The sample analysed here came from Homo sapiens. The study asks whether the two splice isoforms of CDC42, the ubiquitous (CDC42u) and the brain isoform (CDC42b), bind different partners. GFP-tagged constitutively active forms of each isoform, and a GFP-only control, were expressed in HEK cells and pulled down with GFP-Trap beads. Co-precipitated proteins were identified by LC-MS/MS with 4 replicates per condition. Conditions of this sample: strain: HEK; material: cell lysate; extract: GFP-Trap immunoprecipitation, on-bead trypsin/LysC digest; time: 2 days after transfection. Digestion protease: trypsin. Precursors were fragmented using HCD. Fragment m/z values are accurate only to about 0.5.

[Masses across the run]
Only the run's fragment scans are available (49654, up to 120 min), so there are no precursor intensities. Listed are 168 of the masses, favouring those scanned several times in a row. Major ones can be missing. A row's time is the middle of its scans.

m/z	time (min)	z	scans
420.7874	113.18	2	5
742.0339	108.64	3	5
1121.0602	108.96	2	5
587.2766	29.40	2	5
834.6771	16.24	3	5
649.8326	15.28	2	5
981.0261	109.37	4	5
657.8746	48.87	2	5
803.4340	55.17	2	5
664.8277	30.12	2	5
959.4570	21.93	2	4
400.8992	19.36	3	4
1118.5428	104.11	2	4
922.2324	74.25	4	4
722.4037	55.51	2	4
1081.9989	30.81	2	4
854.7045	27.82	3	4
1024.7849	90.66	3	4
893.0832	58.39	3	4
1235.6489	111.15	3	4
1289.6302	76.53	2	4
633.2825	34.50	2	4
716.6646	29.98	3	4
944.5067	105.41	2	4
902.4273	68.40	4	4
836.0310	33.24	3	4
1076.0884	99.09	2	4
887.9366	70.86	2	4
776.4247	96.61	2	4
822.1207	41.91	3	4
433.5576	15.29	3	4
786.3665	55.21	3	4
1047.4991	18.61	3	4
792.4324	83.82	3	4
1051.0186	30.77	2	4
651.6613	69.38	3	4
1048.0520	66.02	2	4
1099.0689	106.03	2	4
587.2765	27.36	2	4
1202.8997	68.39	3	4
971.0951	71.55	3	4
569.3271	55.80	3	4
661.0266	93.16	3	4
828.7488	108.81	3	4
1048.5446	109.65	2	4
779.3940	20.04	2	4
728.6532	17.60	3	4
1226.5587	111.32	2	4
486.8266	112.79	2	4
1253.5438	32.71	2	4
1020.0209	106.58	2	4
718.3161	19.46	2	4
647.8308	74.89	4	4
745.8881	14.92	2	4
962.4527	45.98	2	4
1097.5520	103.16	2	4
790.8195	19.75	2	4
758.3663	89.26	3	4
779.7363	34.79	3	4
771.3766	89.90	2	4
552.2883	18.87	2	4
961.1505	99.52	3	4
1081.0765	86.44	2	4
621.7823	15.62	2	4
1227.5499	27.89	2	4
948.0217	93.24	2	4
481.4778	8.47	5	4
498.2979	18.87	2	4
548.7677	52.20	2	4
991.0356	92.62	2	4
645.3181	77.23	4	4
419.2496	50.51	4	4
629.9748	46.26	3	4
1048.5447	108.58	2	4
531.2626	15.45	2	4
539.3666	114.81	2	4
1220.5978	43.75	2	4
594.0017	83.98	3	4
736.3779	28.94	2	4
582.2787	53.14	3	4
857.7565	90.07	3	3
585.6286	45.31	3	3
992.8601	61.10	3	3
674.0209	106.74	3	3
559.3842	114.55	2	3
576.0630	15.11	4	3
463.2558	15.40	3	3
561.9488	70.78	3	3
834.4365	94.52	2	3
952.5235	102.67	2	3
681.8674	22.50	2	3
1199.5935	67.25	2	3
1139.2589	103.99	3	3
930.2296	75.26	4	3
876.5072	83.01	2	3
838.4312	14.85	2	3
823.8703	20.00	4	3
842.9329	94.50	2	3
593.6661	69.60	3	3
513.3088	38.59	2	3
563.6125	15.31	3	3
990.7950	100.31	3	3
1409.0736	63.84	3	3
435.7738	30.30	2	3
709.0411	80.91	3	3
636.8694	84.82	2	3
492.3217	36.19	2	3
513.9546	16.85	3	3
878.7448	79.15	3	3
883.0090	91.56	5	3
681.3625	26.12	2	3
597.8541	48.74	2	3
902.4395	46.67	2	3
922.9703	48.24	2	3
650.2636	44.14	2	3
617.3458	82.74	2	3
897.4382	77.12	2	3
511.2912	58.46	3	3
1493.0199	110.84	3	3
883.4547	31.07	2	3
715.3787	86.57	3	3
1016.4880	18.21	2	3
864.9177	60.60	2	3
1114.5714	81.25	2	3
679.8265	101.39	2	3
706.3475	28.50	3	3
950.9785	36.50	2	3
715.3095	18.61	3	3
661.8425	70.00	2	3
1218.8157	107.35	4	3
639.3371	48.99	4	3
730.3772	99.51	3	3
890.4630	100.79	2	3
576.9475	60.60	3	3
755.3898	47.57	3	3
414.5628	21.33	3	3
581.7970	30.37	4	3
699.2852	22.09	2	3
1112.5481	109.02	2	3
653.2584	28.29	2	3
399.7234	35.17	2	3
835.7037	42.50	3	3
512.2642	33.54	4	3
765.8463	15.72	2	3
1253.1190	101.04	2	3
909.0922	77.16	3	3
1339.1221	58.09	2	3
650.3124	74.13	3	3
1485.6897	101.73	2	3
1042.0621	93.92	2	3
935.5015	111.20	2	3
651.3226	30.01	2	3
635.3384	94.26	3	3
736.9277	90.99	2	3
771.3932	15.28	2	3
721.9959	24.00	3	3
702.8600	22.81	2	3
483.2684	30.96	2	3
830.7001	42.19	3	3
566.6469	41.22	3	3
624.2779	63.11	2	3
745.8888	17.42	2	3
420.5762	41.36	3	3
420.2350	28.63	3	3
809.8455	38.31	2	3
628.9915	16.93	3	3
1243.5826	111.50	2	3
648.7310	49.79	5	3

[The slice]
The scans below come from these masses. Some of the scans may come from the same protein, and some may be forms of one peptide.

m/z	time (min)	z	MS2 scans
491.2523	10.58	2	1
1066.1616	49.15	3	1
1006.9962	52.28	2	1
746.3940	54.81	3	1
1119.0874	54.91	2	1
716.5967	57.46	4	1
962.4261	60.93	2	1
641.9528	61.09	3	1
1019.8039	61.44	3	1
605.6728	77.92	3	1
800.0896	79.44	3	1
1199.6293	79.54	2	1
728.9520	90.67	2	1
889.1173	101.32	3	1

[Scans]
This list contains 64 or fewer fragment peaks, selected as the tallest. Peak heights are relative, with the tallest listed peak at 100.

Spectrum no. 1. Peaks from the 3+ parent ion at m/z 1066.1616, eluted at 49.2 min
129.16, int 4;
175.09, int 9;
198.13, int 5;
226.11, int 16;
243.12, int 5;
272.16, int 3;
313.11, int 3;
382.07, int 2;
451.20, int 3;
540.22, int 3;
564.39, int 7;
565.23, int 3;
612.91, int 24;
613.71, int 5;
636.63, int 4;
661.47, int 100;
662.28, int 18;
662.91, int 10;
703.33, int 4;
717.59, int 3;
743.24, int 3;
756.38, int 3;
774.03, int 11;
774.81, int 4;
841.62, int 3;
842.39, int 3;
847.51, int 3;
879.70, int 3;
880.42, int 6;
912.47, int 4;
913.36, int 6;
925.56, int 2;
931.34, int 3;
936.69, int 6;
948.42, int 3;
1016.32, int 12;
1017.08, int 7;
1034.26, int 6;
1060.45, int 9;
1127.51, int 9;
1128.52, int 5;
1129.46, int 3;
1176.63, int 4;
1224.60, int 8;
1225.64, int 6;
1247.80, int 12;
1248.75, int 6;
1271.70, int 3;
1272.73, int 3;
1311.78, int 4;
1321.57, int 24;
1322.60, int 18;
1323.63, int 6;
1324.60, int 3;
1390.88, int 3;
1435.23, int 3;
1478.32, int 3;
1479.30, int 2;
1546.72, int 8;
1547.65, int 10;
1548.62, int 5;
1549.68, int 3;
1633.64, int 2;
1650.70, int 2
Candidate peptides:
* QNSSSAQGSSSNSGGGSGIPQPPPGMSFYAAKR [90%]
Protein: Proteasome adapter and scaffold protein ECM29 (ECPAS, Q5VYK3)
Annotation: 175.09 [y1] | 226.11 [b2-NH3] | 243.12 [b2] | 313.11 [b3-NH3] | 564.39 [y10(2+)] | 612.91 [y11(2+)] | 661.47 [y12(2+)] | 703.33 [b7] | 743.24 [b8-NH3] | 774.03 [y14(2+)] | 842.39 [y7] | 1060.45 [precursor-H2O(3+)] | 1127.51 [y10] | 1128.52 [y10+i] | 1224.60 [y11] | 1225.64 [y11+i] | 1247.80 [y26(2+)] | 1311.78 [y27(2+)] | 1321.57 [y12] | 1322.60 [y12+i] | 1390.88 [y29(2+)] | 1546.72 [y14] | 1633.64 [b19-NH3] | 1650.70 [b19]

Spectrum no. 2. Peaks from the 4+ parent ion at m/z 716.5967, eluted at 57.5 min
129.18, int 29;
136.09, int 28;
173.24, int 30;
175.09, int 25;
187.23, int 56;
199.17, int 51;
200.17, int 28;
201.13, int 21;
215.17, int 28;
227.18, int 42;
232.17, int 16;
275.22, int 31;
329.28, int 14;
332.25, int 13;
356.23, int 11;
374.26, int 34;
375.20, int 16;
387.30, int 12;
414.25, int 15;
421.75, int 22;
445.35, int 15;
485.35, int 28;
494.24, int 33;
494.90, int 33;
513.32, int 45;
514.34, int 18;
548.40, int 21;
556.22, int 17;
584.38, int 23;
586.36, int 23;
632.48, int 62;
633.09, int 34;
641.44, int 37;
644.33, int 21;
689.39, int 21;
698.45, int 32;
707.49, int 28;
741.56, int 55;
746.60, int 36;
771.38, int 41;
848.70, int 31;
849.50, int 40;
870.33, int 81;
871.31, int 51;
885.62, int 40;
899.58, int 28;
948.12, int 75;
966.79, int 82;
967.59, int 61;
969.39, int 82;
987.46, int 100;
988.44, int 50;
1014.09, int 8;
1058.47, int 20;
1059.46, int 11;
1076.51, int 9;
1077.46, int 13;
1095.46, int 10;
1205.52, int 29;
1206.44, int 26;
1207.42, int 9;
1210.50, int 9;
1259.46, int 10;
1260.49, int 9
Candidate peptides:
* MCLAHSAGVVPTSQSLADMQDHAPAIGR [90%]
Protein: Proteasome adapter and scaffold protein ECM29 (ECPAS, Q5VYK3)
Annotation: 173.24 [y3(2+)] | 175.09 [y1] | 215.17 [y2-NH3] | 232.17 [y2] | 485.35 [b10(2+)] | 494.90 [y14(3+)] | 513.32 [y5] | 514.34 [y5+i] | 548.40 [y10(2+)] | 556.22 [b5] | 584.38 [y6] | 632.48 [y18(3+)] | 641.44 [y12(2+)] | 741.56 [y14(2+)] | 771.38 [b8] | 848.70 [y16(2+)] | 870.33 [b9] | 871.31 [b9+i] | 899.58 [y17(2+)] | 948.12 [y18(2+)] | 969.39 [b10] | 1077.46 [y10-H2O] | 1095.46 [y10] | 1210.50 [y11]

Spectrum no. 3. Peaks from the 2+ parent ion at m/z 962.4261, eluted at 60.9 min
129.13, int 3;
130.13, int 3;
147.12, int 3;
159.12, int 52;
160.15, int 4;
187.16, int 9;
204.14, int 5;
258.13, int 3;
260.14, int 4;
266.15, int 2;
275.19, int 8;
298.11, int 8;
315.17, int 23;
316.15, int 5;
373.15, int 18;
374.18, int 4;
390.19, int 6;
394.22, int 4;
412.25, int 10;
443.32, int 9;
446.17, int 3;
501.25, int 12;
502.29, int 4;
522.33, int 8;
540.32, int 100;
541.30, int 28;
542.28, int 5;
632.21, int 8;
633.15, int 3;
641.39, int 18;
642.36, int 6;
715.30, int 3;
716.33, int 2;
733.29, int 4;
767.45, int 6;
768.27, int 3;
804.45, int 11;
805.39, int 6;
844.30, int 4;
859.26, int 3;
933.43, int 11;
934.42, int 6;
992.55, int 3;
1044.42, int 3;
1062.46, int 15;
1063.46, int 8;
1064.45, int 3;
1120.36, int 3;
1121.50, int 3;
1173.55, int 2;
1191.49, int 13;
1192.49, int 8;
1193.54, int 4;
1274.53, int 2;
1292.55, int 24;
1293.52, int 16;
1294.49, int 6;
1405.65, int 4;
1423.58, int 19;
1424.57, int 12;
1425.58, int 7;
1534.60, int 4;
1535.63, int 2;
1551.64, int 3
Candidate peptides:
* DAWQMTEEEYTPPAGAK [99%]
Protein: Proteasome adapter and scaffold protein ECM29 (ECPAS, Q5VYK3)
Annotation: 129.13 [y1-H2O] | 147.12 [y1] | 187.16 [b2] | 258.13 [y3-NH3] | 275.19 [y3] | 373.15 [b3] | 374.18 [b3+i] | 443.32 [y5] | 501.25 [b4] | 502.29 [b4+i] | 522.33 [y6-H2O] | 540.32 [y6] | 541.30 [y6+i] | 632.21 [b5] | 633.15 [b5+i] | 641.39 [y7] | 642.36 [y7+i] | 715.30 [b6-H2O] | 733.29 [b6] | 804.45 [y8] | 805.39 [y8+i] | 844.30 [b7-H2O] | 933.43 [y9] | 934.42 [y9+i] | 1044.42 [y10-H2O] | 1062.46 [y10] | 1063.46 [y10+i] | 1120.36 [b9] | 1173.55 [y11-H2O] | 1191.49 [y11] | 1192.49 [y11+i] | 1274.53 [y12-H2O] | 1292.55 [y12] | 1293.52 [y12+i] | 1405.65 [y13-H2O] | 1423.58 [y13] | 1424.57 [y13+i] | 1534.60 [y14-NH3] | 1535.63 [y14-NH3+i] | 1551.64 [y14]

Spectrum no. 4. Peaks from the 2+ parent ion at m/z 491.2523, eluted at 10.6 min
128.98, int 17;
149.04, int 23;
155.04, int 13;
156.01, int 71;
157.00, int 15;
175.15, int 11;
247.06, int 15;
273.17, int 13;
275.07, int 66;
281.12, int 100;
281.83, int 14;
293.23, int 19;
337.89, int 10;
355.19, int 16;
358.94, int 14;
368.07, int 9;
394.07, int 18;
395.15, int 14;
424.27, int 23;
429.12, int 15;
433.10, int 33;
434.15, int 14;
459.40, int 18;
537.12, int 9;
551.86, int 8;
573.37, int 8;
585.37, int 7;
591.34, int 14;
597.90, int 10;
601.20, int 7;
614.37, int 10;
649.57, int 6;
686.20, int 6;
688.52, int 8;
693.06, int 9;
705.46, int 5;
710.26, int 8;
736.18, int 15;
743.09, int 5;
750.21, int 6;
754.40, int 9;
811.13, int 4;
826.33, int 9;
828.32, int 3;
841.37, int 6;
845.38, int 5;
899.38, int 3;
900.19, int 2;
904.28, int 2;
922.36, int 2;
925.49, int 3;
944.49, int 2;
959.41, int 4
Candidate peptides:
* RHDNGLNR [80%]
* another sequence or form [20%]
Protein: F-box/WD repeat-containing protein 9 (FBXW9, Q5XUX1), if the peptide is right
Annotation: 128.98 [a1] | 175.15 [y1] | 459.40 [y4] | 573.37 [y5] | 688.52 [y6]

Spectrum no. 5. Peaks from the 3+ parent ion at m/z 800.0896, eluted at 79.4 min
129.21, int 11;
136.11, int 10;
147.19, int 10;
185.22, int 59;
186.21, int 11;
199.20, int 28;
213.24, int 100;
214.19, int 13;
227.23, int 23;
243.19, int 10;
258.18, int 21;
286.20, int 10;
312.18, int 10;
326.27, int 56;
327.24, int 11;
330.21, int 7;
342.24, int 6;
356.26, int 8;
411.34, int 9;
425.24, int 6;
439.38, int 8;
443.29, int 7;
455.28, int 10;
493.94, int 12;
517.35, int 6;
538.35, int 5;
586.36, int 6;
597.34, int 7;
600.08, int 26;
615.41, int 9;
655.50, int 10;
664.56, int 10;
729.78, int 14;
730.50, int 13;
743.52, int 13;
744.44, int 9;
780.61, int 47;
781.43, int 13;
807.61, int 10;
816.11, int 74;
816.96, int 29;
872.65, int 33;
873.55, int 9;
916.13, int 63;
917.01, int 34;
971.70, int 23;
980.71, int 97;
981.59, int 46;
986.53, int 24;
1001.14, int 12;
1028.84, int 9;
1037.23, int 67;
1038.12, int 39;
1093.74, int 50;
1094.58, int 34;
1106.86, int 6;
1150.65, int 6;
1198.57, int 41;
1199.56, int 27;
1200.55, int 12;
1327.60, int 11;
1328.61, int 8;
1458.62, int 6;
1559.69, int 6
Candidate peptides:
* VLLIESLATMEPDSRPELQEK [99%]
Protein: Proteasome adapter and scaffold protein ECM29 (ECPAS, Q5VYK3)
Annotation: 129.21 [y1-H2O] | 147.19 [y1] | 185.22 [a2] | 213.24 [b2] | 258.18 [y2-H2O] | 326.27 [b3] | 439.38 [b4] | 443.29 [y11(3+)] | 493.94 [y8(2+)] | 517.35 [y4] | 538.35 [y14-H2O(3+)] | 600.08 [y10(2+)] | 655.50 [b6] | 664.56 [y11(2+)] | 729.78 [y12(2+) or y19(3+)] | 743.52 [y6] | 780.61 [y13(2+)] | 816.11 [y14(2+)] | 872.65 [y15(2+)] | 916.13 [y16(2+)] | 971.70 [y17-H2O(2+)] | 980.71 [y17(2+)] | 986.53 [y8] | 1037.23 [y18(2+)] | 1093.74 [y19(2+)] | 1198.57 [y10] | 1199.56 [y10+i] | 1327.60 [y11] | 1328.61 [y11+i] | 1458.62 [y12] | 1559.69 [y13]

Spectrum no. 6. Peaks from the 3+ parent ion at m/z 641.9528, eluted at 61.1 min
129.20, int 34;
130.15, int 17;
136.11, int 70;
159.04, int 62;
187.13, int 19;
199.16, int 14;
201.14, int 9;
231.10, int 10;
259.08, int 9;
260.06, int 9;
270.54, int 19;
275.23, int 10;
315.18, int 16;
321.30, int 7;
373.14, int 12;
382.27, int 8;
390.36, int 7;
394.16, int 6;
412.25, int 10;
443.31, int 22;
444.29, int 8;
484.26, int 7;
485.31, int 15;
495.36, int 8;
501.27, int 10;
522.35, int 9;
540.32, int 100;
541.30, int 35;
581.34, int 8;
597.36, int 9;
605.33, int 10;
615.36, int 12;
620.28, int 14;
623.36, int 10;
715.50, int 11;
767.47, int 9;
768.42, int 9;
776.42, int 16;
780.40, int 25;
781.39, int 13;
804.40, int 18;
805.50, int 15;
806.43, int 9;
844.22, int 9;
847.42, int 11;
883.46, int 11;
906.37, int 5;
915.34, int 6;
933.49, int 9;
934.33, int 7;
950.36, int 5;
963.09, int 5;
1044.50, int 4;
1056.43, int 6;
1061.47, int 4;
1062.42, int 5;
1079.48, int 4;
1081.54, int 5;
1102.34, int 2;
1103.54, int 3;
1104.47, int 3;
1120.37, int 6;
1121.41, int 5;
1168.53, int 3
The same neutral mass as scan 3, in a different charge state and at about the same time. Recurring here: that scan's b4, b9, y3, y5, y6, y8, y9 and y10.
Candidate peptides:
* DAWQMTEEEYTPPAGAK [99%]
Protein: Proteasome adapter and scaffold protein ECM29 (ECPAS, Q5VYK3)
Annotation: 129.20 [y1-H2O] | 136.11 [Imm-Y] | 187.13 [b2] | 201.14 [y2-NH3] | 275.23 [y3] | 321.30 [y7(2+)] | 373.14 [b3] | 443.31 [y5] | 444.29 [y5+i] | 484.26 [b4-NH3] | 501.27 [b4] | 522.35 [y6-H2O] | 540.32 [y6] | 541.30 [y6+i] | 623.36 [y7-H2O] | 767.47 [y14-H2O(2+)] | 776.42 [y14(2+)] | 804.40 [y8] | 933.49 [y9] | 934.33 [y9+i] | 1044.50 [y10-H2O] | 1062.42 [y10] | 1102.34 [b9-H2O] | 1120.37 [b9] | 1121.41 [b9+i]

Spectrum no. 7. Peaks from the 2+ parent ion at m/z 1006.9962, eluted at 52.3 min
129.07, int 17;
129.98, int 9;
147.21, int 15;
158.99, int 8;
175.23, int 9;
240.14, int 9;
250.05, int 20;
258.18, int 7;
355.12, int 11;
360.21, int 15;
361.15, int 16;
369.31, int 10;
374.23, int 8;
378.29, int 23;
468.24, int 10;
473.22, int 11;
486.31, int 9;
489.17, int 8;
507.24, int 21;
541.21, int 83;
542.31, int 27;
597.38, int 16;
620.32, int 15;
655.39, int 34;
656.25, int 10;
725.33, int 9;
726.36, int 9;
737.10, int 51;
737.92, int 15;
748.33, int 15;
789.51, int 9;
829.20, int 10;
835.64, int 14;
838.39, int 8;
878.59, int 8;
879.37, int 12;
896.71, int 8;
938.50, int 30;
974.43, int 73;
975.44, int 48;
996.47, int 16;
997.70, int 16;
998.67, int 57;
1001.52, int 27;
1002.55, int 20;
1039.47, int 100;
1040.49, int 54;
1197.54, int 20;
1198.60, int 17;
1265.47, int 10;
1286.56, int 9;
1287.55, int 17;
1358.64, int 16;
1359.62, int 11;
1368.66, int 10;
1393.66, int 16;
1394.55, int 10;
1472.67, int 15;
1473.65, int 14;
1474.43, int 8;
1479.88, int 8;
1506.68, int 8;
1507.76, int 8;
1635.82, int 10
Candidate peptides:
* RVIGDNPWTPEQLEQCK [90%]
Protein: Proteasome adapter and scaffold protein ECM29 (ECPAS, Q5VYK3)
Annotation: 129.07 [a1 or y1-H2O] | 147.21 [y1] | 158.99 [Imm-W] | 250.05 [y2] | 360.21 [y3-H2O] | 361.15 [y3-NH3] | 369.31 [b3] | 378.29 [y3] | 489.17 [y4-H2O] | 507.24 [y4] | 541.21 [b5] | 542.31 [b5+i] | 620.32 [y5] | 655.39 [b6] | 656.25 [b6+i] | 737.10 [y12(2+)] | 748.33 [y6] | 879.37 [y15(2+)] | 938.50 [b8] | 974.43 [y8] | 975.44 [y8+i] | 1039.47 [b9] | 1040.49 [b9+i] | 1265.47 [b11] | 1358.64 [y11] | 1359.62 [y11+i] | 1393.66 [b12] | 1394.55 [b12+i] | 1472.67 [y12] | 1473.65 [y12+i] | 1506.68 [b13] | 1507.76 [b13+i] | 1635.82 [b14]

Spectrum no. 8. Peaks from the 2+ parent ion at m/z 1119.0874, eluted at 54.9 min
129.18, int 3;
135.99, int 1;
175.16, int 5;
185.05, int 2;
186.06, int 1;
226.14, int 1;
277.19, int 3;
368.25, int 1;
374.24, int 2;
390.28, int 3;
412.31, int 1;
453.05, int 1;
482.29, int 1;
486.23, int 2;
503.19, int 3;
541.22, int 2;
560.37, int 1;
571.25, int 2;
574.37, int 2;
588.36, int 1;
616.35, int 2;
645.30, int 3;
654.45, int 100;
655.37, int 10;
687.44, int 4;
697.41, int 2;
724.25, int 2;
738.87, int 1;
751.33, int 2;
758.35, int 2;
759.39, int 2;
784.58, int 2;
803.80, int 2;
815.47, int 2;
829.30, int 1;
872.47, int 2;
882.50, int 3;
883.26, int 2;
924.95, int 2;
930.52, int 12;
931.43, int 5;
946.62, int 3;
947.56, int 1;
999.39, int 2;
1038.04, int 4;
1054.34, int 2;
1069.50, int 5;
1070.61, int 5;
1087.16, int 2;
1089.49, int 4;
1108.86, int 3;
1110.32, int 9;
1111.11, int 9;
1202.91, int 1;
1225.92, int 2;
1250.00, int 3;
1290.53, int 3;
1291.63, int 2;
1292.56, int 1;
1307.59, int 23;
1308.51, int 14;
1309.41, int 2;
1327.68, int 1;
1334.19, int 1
Candidate peptides:
* YLLLLAAGDPREEVHGEAQR [99%]
Protein: Proteasome adapter and scaffold protein ECM29 (ECPAS, Q5VYK3)
Annotation: 175.16 [y1] | 277.19 [b2] | 374.24 [y3] | 390.28 [b3] | 616.35 [b5] | 645.30 [y11-H2O(2+)] | 654.45 [y11(2+)] | 687.44 [b6] | 930.52 [b9] | 931.43 [b9+i] | 1038.04 [y19(2+)] | 1054.34 [y9] | 1110.32 [precursor-H2O(2+)] | 1290.53 [y11-NH3] | 1291.63 [y11-NH3+i] | 1307.59 [y11] | 1308.51 [y11+i]

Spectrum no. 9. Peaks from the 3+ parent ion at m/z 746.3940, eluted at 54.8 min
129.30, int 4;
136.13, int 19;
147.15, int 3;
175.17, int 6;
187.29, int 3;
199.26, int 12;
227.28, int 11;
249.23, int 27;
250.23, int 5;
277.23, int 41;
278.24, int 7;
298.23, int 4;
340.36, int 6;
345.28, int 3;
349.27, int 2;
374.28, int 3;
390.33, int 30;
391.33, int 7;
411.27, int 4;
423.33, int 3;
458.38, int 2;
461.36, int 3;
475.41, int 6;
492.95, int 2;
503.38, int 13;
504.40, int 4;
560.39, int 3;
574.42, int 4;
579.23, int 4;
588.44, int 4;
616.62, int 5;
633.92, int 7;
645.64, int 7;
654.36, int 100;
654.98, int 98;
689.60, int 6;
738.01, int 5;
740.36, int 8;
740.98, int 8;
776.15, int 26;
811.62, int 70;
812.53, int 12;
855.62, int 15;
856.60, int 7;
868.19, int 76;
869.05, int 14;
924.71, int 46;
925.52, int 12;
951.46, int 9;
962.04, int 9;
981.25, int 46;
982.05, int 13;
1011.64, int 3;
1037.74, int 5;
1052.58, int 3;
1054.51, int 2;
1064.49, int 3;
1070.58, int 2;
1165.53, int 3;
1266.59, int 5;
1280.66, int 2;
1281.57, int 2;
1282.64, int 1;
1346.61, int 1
Same neutral mass as scan 8, in a different charge state and at about the same time. Recurring here: that scan's b2, b3, y1, y3, y9, y11(2+) and y19(2+).
Candidate peptides:
* YLLLLAAGDPREEVHGEAQR [99%]
Protein: Proteasome adapter and scaffold protein ECM29 (ECPAS, Q5VYK3)
Annotation: 136.13 [Imm-Y] | 175.17 [y1] | 249.23 [a2] | 277.23 [b2] | 374.28 [y3] | 390.33 [b3] | 391.33 [b3+i] | 475.41 [a4] | 503.38 [b4 or y4] | 560.39 [y5] | 588.44 [a5] | 654.36 [y11(2+)] | 776.15 [y14(2+)] | 811.62 [y15(2+)] | 868.19 [y16(2+) or b16(2+)] | 924.71 [y17(2+)] | 925.52 [y8] | 981.25 [y18(2+)] | 1037.74 [y19(2+)] | 1054.51 [y9]

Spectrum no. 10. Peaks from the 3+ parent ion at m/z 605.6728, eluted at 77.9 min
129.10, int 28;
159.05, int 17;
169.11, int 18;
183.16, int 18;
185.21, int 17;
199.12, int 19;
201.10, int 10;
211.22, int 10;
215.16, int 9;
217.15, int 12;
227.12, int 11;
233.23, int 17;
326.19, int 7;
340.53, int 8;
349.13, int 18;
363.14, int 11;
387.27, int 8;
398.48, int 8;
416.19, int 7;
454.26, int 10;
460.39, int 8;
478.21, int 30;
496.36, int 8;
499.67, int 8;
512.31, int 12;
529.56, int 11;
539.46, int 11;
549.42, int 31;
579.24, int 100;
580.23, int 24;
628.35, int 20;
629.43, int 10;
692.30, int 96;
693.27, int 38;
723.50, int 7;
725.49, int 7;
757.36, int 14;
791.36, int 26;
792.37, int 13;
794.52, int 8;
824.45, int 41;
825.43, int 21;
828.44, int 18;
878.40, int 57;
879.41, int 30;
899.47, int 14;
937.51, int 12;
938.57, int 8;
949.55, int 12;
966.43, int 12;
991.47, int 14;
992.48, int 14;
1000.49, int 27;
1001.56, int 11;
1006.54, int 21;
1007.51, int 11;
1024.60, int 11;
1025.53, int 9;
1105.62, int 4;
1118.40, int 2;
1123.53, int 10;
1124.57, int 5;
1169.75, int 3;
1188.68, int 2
Candidate peptides:
* LKESVAPVLSVLTECAR [90%]
Protein: Chaperone Ric-8A (RIC8A, Q9NPQ8)
Annotation: 349.13 [y3] | 363.14 [b7(2+)] | 460.39 [b9-H2O(2+)] | 478.21 [y4] | 496.36 [y9(2+)] | 579.24 [y5] | 580.23 [y5+i] | 628.35 [b6] | 629.43 [b6+i] | 692.30 [y6] | 693.27 [y6+i] | 791.36 [y7] | 792.37 [y7+i] | 824.45 [b8] | 825.43 [b8+i] | 878.40 [y8] | 879.41 [y8+i] | 937.51 [b9] | 938.57 [b9+i] | 991.47 [y9] | 1006.54 [b10-H2O] | 1007.51 [b10-H2O+i] | 1024.60 [b10] | 1025.53 [b10+i] | 1105.62 [b11-H2O] | 1123.53 [b11] | 1124.57 [b11+i] | 1169.75 [y11-H2O]

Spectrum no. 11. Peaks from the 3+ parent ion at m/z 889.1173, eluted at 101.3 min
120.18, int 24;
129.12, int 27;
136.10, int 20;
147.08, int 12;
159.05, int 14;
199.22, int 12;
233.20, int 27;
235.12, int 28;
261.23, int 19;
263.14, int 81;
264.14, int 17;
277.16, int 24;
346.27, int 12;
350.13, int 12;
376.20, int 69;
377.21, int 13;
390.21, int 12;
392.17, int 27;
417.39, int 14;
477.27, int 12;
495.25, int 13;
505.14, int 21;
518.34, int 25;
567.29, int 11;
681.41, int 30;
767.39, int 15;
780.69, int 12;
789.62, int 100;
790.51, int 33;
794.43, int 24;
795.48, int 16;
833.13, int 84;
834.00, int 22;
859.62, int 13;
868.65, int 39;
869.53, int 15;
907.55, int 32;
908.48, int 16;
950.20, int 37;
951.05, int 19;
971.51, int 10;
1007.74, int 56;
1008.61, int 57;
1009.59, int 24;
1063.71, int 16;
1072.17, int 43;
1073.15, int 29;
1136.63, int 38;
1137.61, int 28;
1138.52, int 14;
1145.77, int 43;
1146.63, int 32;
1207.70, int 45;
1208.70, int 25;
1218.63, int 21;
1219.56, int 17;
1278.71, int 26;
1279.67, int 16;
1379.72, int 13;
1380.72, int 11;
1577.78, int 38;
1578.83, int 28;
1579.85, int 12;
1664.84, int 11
Candidate peptides:
* FDIFEDYASPTTAAQTLLYTAAKK [99%]
Protein: Importin-8 (IPO8, O15397)
Annotation: 129.12 [y1-H2O] | 136.10 [Imm-Y] | 147.08 [y1] | 235.12 [a2] | 263.14 [b2] | 346.27 [y3] | 376.20 [b3] | 377.21 [b3+i] | 417.39 [y4] | 495.25 [a4] | 505.14 [b4-H2O or y9(2+)] | 518.34 [y5] | 681.41 [y6] | 767.39 [b6] | 789.62 [y15(2+)] | 794.43 [y7] | 833.13 [y16(2+)] | 859.62 [y17-H2O(2+)] | 868.65 [y17(2+)] | 907.55 [y8] | 908.48 [y8+i] | 950.20 [y18(2+)] | 1007.74 [y19(2+)] | 1008.61 [y9] | 1009.59 [y9+i] | 1072.17 [y20(2+)] | 1136.63 [y10] | 1137.61 [y10+i] | 1145.77 [y21(2+)] | 1207.70 [y11] | 1208.70 [y11+i] | 1278.71 [y12] | 1279.67 [y12+i] | 1379.72 [y13] | 1380.72 [y13+i] | 1577.78 [y15] | 1578.83 [y15+i] | 1664.84 [y16]

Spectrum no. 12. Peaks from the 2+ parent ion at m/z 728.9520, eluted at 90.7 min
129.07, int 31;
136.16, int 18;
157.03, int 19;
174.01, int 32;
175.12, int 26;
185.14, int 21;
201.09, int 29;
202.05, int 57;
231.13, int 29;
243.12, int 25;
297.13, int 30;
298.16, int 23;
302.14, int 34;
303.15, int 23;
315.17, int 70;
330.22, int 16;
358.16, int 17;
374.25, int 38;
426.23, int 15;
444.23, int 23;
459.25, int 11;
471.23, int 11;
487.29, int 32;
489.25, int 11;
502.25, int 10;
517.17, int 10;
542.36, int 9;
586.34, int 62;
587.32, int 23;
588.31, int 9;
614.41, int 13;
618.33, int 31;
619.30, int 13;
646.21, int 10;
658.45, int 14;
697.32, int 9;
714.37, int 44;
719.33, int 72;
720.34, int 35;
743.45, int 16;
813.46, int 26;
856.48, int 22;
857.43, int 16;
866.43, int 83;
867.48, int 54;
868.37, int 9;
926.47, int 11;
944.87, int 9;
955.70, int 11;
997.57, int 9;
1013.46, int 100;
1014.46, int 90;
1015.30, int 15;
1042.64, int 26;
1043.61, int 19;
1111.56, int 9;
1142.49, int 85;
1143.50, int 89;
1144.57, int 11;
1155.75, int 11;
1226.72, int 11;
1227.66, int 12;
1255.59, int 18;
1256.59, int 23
Candidate peptides:
* TEALSVIELLLKK [90%]
Protein: Proteasome adapter and scaffold protein ECM29 (ECPAS, Q5VYK3)
Annotation: 129.07 [y1-H2O] | 231.13 [b2] | 302.14 [b3] | 502.25 [b5] | 614.41 [y5] | 714.37 [b7] | 743.45 [y6] | 856.48 [y7] | 955.70 [y8] | 1042.64 [y9] | 1043.61 [y9+i] | 1155.75 [y10] | 1226.72 [y11]

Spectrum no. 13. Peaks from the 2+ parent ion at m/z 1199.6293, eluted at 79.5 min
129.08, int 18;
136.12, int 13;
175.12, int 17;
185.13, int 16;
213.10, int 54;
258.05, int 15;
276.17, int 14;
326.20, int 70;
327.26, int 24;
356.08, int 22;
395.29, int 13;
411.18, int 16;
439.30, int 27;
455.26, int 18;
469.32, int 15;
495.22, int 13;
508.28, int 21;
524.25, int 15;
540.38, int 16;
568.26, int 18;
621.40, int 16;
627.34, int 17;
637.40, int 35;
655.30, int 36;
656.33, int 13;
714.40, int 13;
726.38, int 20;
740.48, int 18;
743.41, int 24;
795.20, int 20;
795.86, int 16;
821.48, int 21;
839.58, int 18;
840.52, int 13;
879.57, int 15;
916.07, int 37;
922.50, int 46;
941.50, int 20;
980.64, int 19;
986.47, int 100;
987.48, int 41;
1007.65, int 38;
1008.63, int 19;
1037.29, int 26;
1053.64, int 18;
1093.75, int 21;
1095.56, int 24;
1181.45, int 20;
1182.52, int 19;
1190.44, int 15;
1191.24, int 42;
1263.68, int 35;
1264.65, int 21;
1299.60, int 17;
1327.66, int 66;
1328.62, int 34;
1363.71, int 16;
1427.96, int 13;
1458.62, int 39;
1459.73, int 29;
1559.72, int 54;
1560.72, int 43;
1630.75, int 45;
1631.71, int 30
The same neutral mass as scan 5, at another charge and at about the same time. Shared peaks include scan 5's y8, y11, y12, y13, y16(2+), y17(2+), y18(2+) and y19(2+).
Candidate peptides:
* VLLIESLATMEPDSRPELQEK [99%]
Protein: Proteasome adapter and scaffold protein ECM29 (ECPAS, Q5VYK3)
Annotation: 129.08 [y1-H2O] | 185.13 [a2] | 213.10 [b2] | 258.05 [y2-H2O] | 276.17 [y2] | 326.20 [b3] | 439.30 [b4] | 540.38 [a5] | 568.26 [b5] | 627.34 [a6] | 637.40 [b6-H2O] | 655.30 [b6] | 656.33 [b6+i] | 726.38 [y6-NH3] | 740.48 [a7] | 743.41 [y6] | 821.48 [b8-H2O] | 839.58 [b8] | 840.52 [b8+i] | 916.07 [y16(2+)] | 922.50 [b9-H2O] | 941.50 [b17(2+)] | 980.64 [y17(2+)] | 986.47 [y8] | 987.48 [y8+i] | 1037.29 [y18(2+)] | 1093.75 [y19(2+)] | 1181.45 [y10-NH3] | 1190.44 [precursor-H2O(2+)] | 1327.66 [y11] | 1328.62 [y11+i] | 1458.62 [y12] | 1459.73 [y12+i] | 1559.72 [y13] | 1560.72 [y13+i] | 1630.75 [y14] | 1631.71 [y14+i]

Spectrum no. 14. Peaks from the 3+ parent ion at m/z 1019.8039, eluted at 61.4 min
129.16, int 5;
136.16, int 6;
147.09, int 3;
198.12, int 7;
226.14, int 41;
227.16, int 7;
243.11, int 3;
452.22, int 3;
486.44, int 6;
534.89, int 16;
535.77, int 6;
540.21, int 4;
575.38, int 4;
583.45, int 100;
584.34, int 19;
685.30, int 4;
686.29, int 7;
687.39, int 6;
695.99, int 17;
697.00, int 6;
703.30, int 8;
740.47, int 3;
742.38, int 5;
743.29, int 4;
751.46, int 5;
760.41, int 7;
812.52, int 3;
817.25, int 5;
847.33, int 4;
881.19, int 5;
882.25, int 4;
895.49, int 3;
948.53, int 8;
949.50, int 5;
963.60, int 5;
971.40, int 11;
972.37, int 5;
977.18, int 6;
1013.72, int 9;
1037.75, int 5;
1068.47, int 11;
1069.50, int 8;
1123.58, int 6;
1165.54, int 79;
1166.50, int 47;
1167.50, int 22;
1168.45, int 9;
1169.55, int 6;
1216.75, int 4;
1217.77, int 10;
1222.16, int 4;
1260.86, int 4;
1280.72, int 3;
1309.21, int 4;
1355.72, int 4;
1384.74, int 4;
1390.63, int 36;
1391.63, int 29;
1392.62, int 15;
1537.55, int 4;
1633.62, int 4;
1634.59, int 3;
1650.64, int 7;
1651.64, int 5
Candidate peptides:
* QNSSSAQGSSSNSGGGSGIP(ox)QPPPGMSFYAAK selected as M+1 [80%]
* another sequence or form [20%]
Protein: Proteasome adapter and scaffold protein ECM29 (ECPAS, Q5VYK3), if the peptide is right
Annotation: 136.16 [Imm-Y] | 147.09 [y1] | 243.11 [b2] | 452.22 [y4] | 486.44 [y9(2+)] | 534.89 [y10(2+)] | 583.45 [y11(2+)] | 685.30 [b7-H2O] | 686.29 [y6] | 703.30 [b7] | 817.25 [y7] | 847.33 [b9] | 971.40 [y9] | 972.37 [y9+i] | 1013.72 [precursor-H2O(3+)] | 1068.47 [y10] | 1069.50 [y10+i] | 1165.54 [y11] | 1166.50 [y11+i] | 1384.74 [b29(2+)] | 1537.55 [b18] | 1633.62 [b19-NH3] | 1634.59 [b19-NH3+i] | 1650.64 [b19] | 1651.64 [b19+i]

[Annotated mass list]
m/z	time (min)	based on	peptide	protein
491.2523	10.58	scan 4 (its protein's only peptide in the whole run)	RHDNGLNR (uncertain)	FBXW9, if the peptide is right (rests on one peptide)
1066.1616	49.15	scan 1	QNSSSAQGSSSNSGGGSGIPQPPPGMSFYAAKR	ECPAS
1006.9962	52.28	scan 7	RVIGDNPWTPEQLEQCK	ECPAS
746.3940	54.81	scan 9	YLLLLAAGDPREEVHGEAQR	ECPAS
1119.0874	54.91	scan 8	YLLLLAAGDPREEVHGEAQR	ECPAS
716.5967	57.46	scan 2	MCLAHSAGVVPTSQSLADMQDHAPAIGR	ECPAS
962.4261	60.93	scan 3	DAWQMTEEEYTPPAGAK	ECPAS
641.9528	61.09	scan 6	DAWQMTEEEYTPPAGAK	ECPAS
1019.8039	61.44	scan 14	QNSSSAQGSSSNSGGGSGIP(ox)QPPPGMSFYAAK selected as M+1 (uncertain)	ECPAS, if the peptide is right
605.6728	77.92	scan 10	LKESVAPVLSVLTECAR	RIC8A
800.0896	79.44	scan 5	VLLIESLATMEPDSRPELQEK	ECPAS
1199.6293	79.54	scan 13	VLLIESLATMEPDSRPELQEK	ECPAS
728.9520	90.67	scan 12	TEALSVIELLLKK	ECPAS
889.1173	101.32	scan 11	FDIFEDYASPTTAAQTLLYTAAKK	IPO8

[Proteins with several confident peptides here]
- Scans 1, 2, 3, 5, 6, 7, 8, 9, 12 and 13: 7 peptides of Proteasome adapter and scaffold protein ECM29 (ECPAS, Q5VYK3). These scans cover residues 196-244, 517-536, 601-628, 918-934, 1785-1797 and 1813-1833 of its 1845 residues. Scan 14 may belong here too.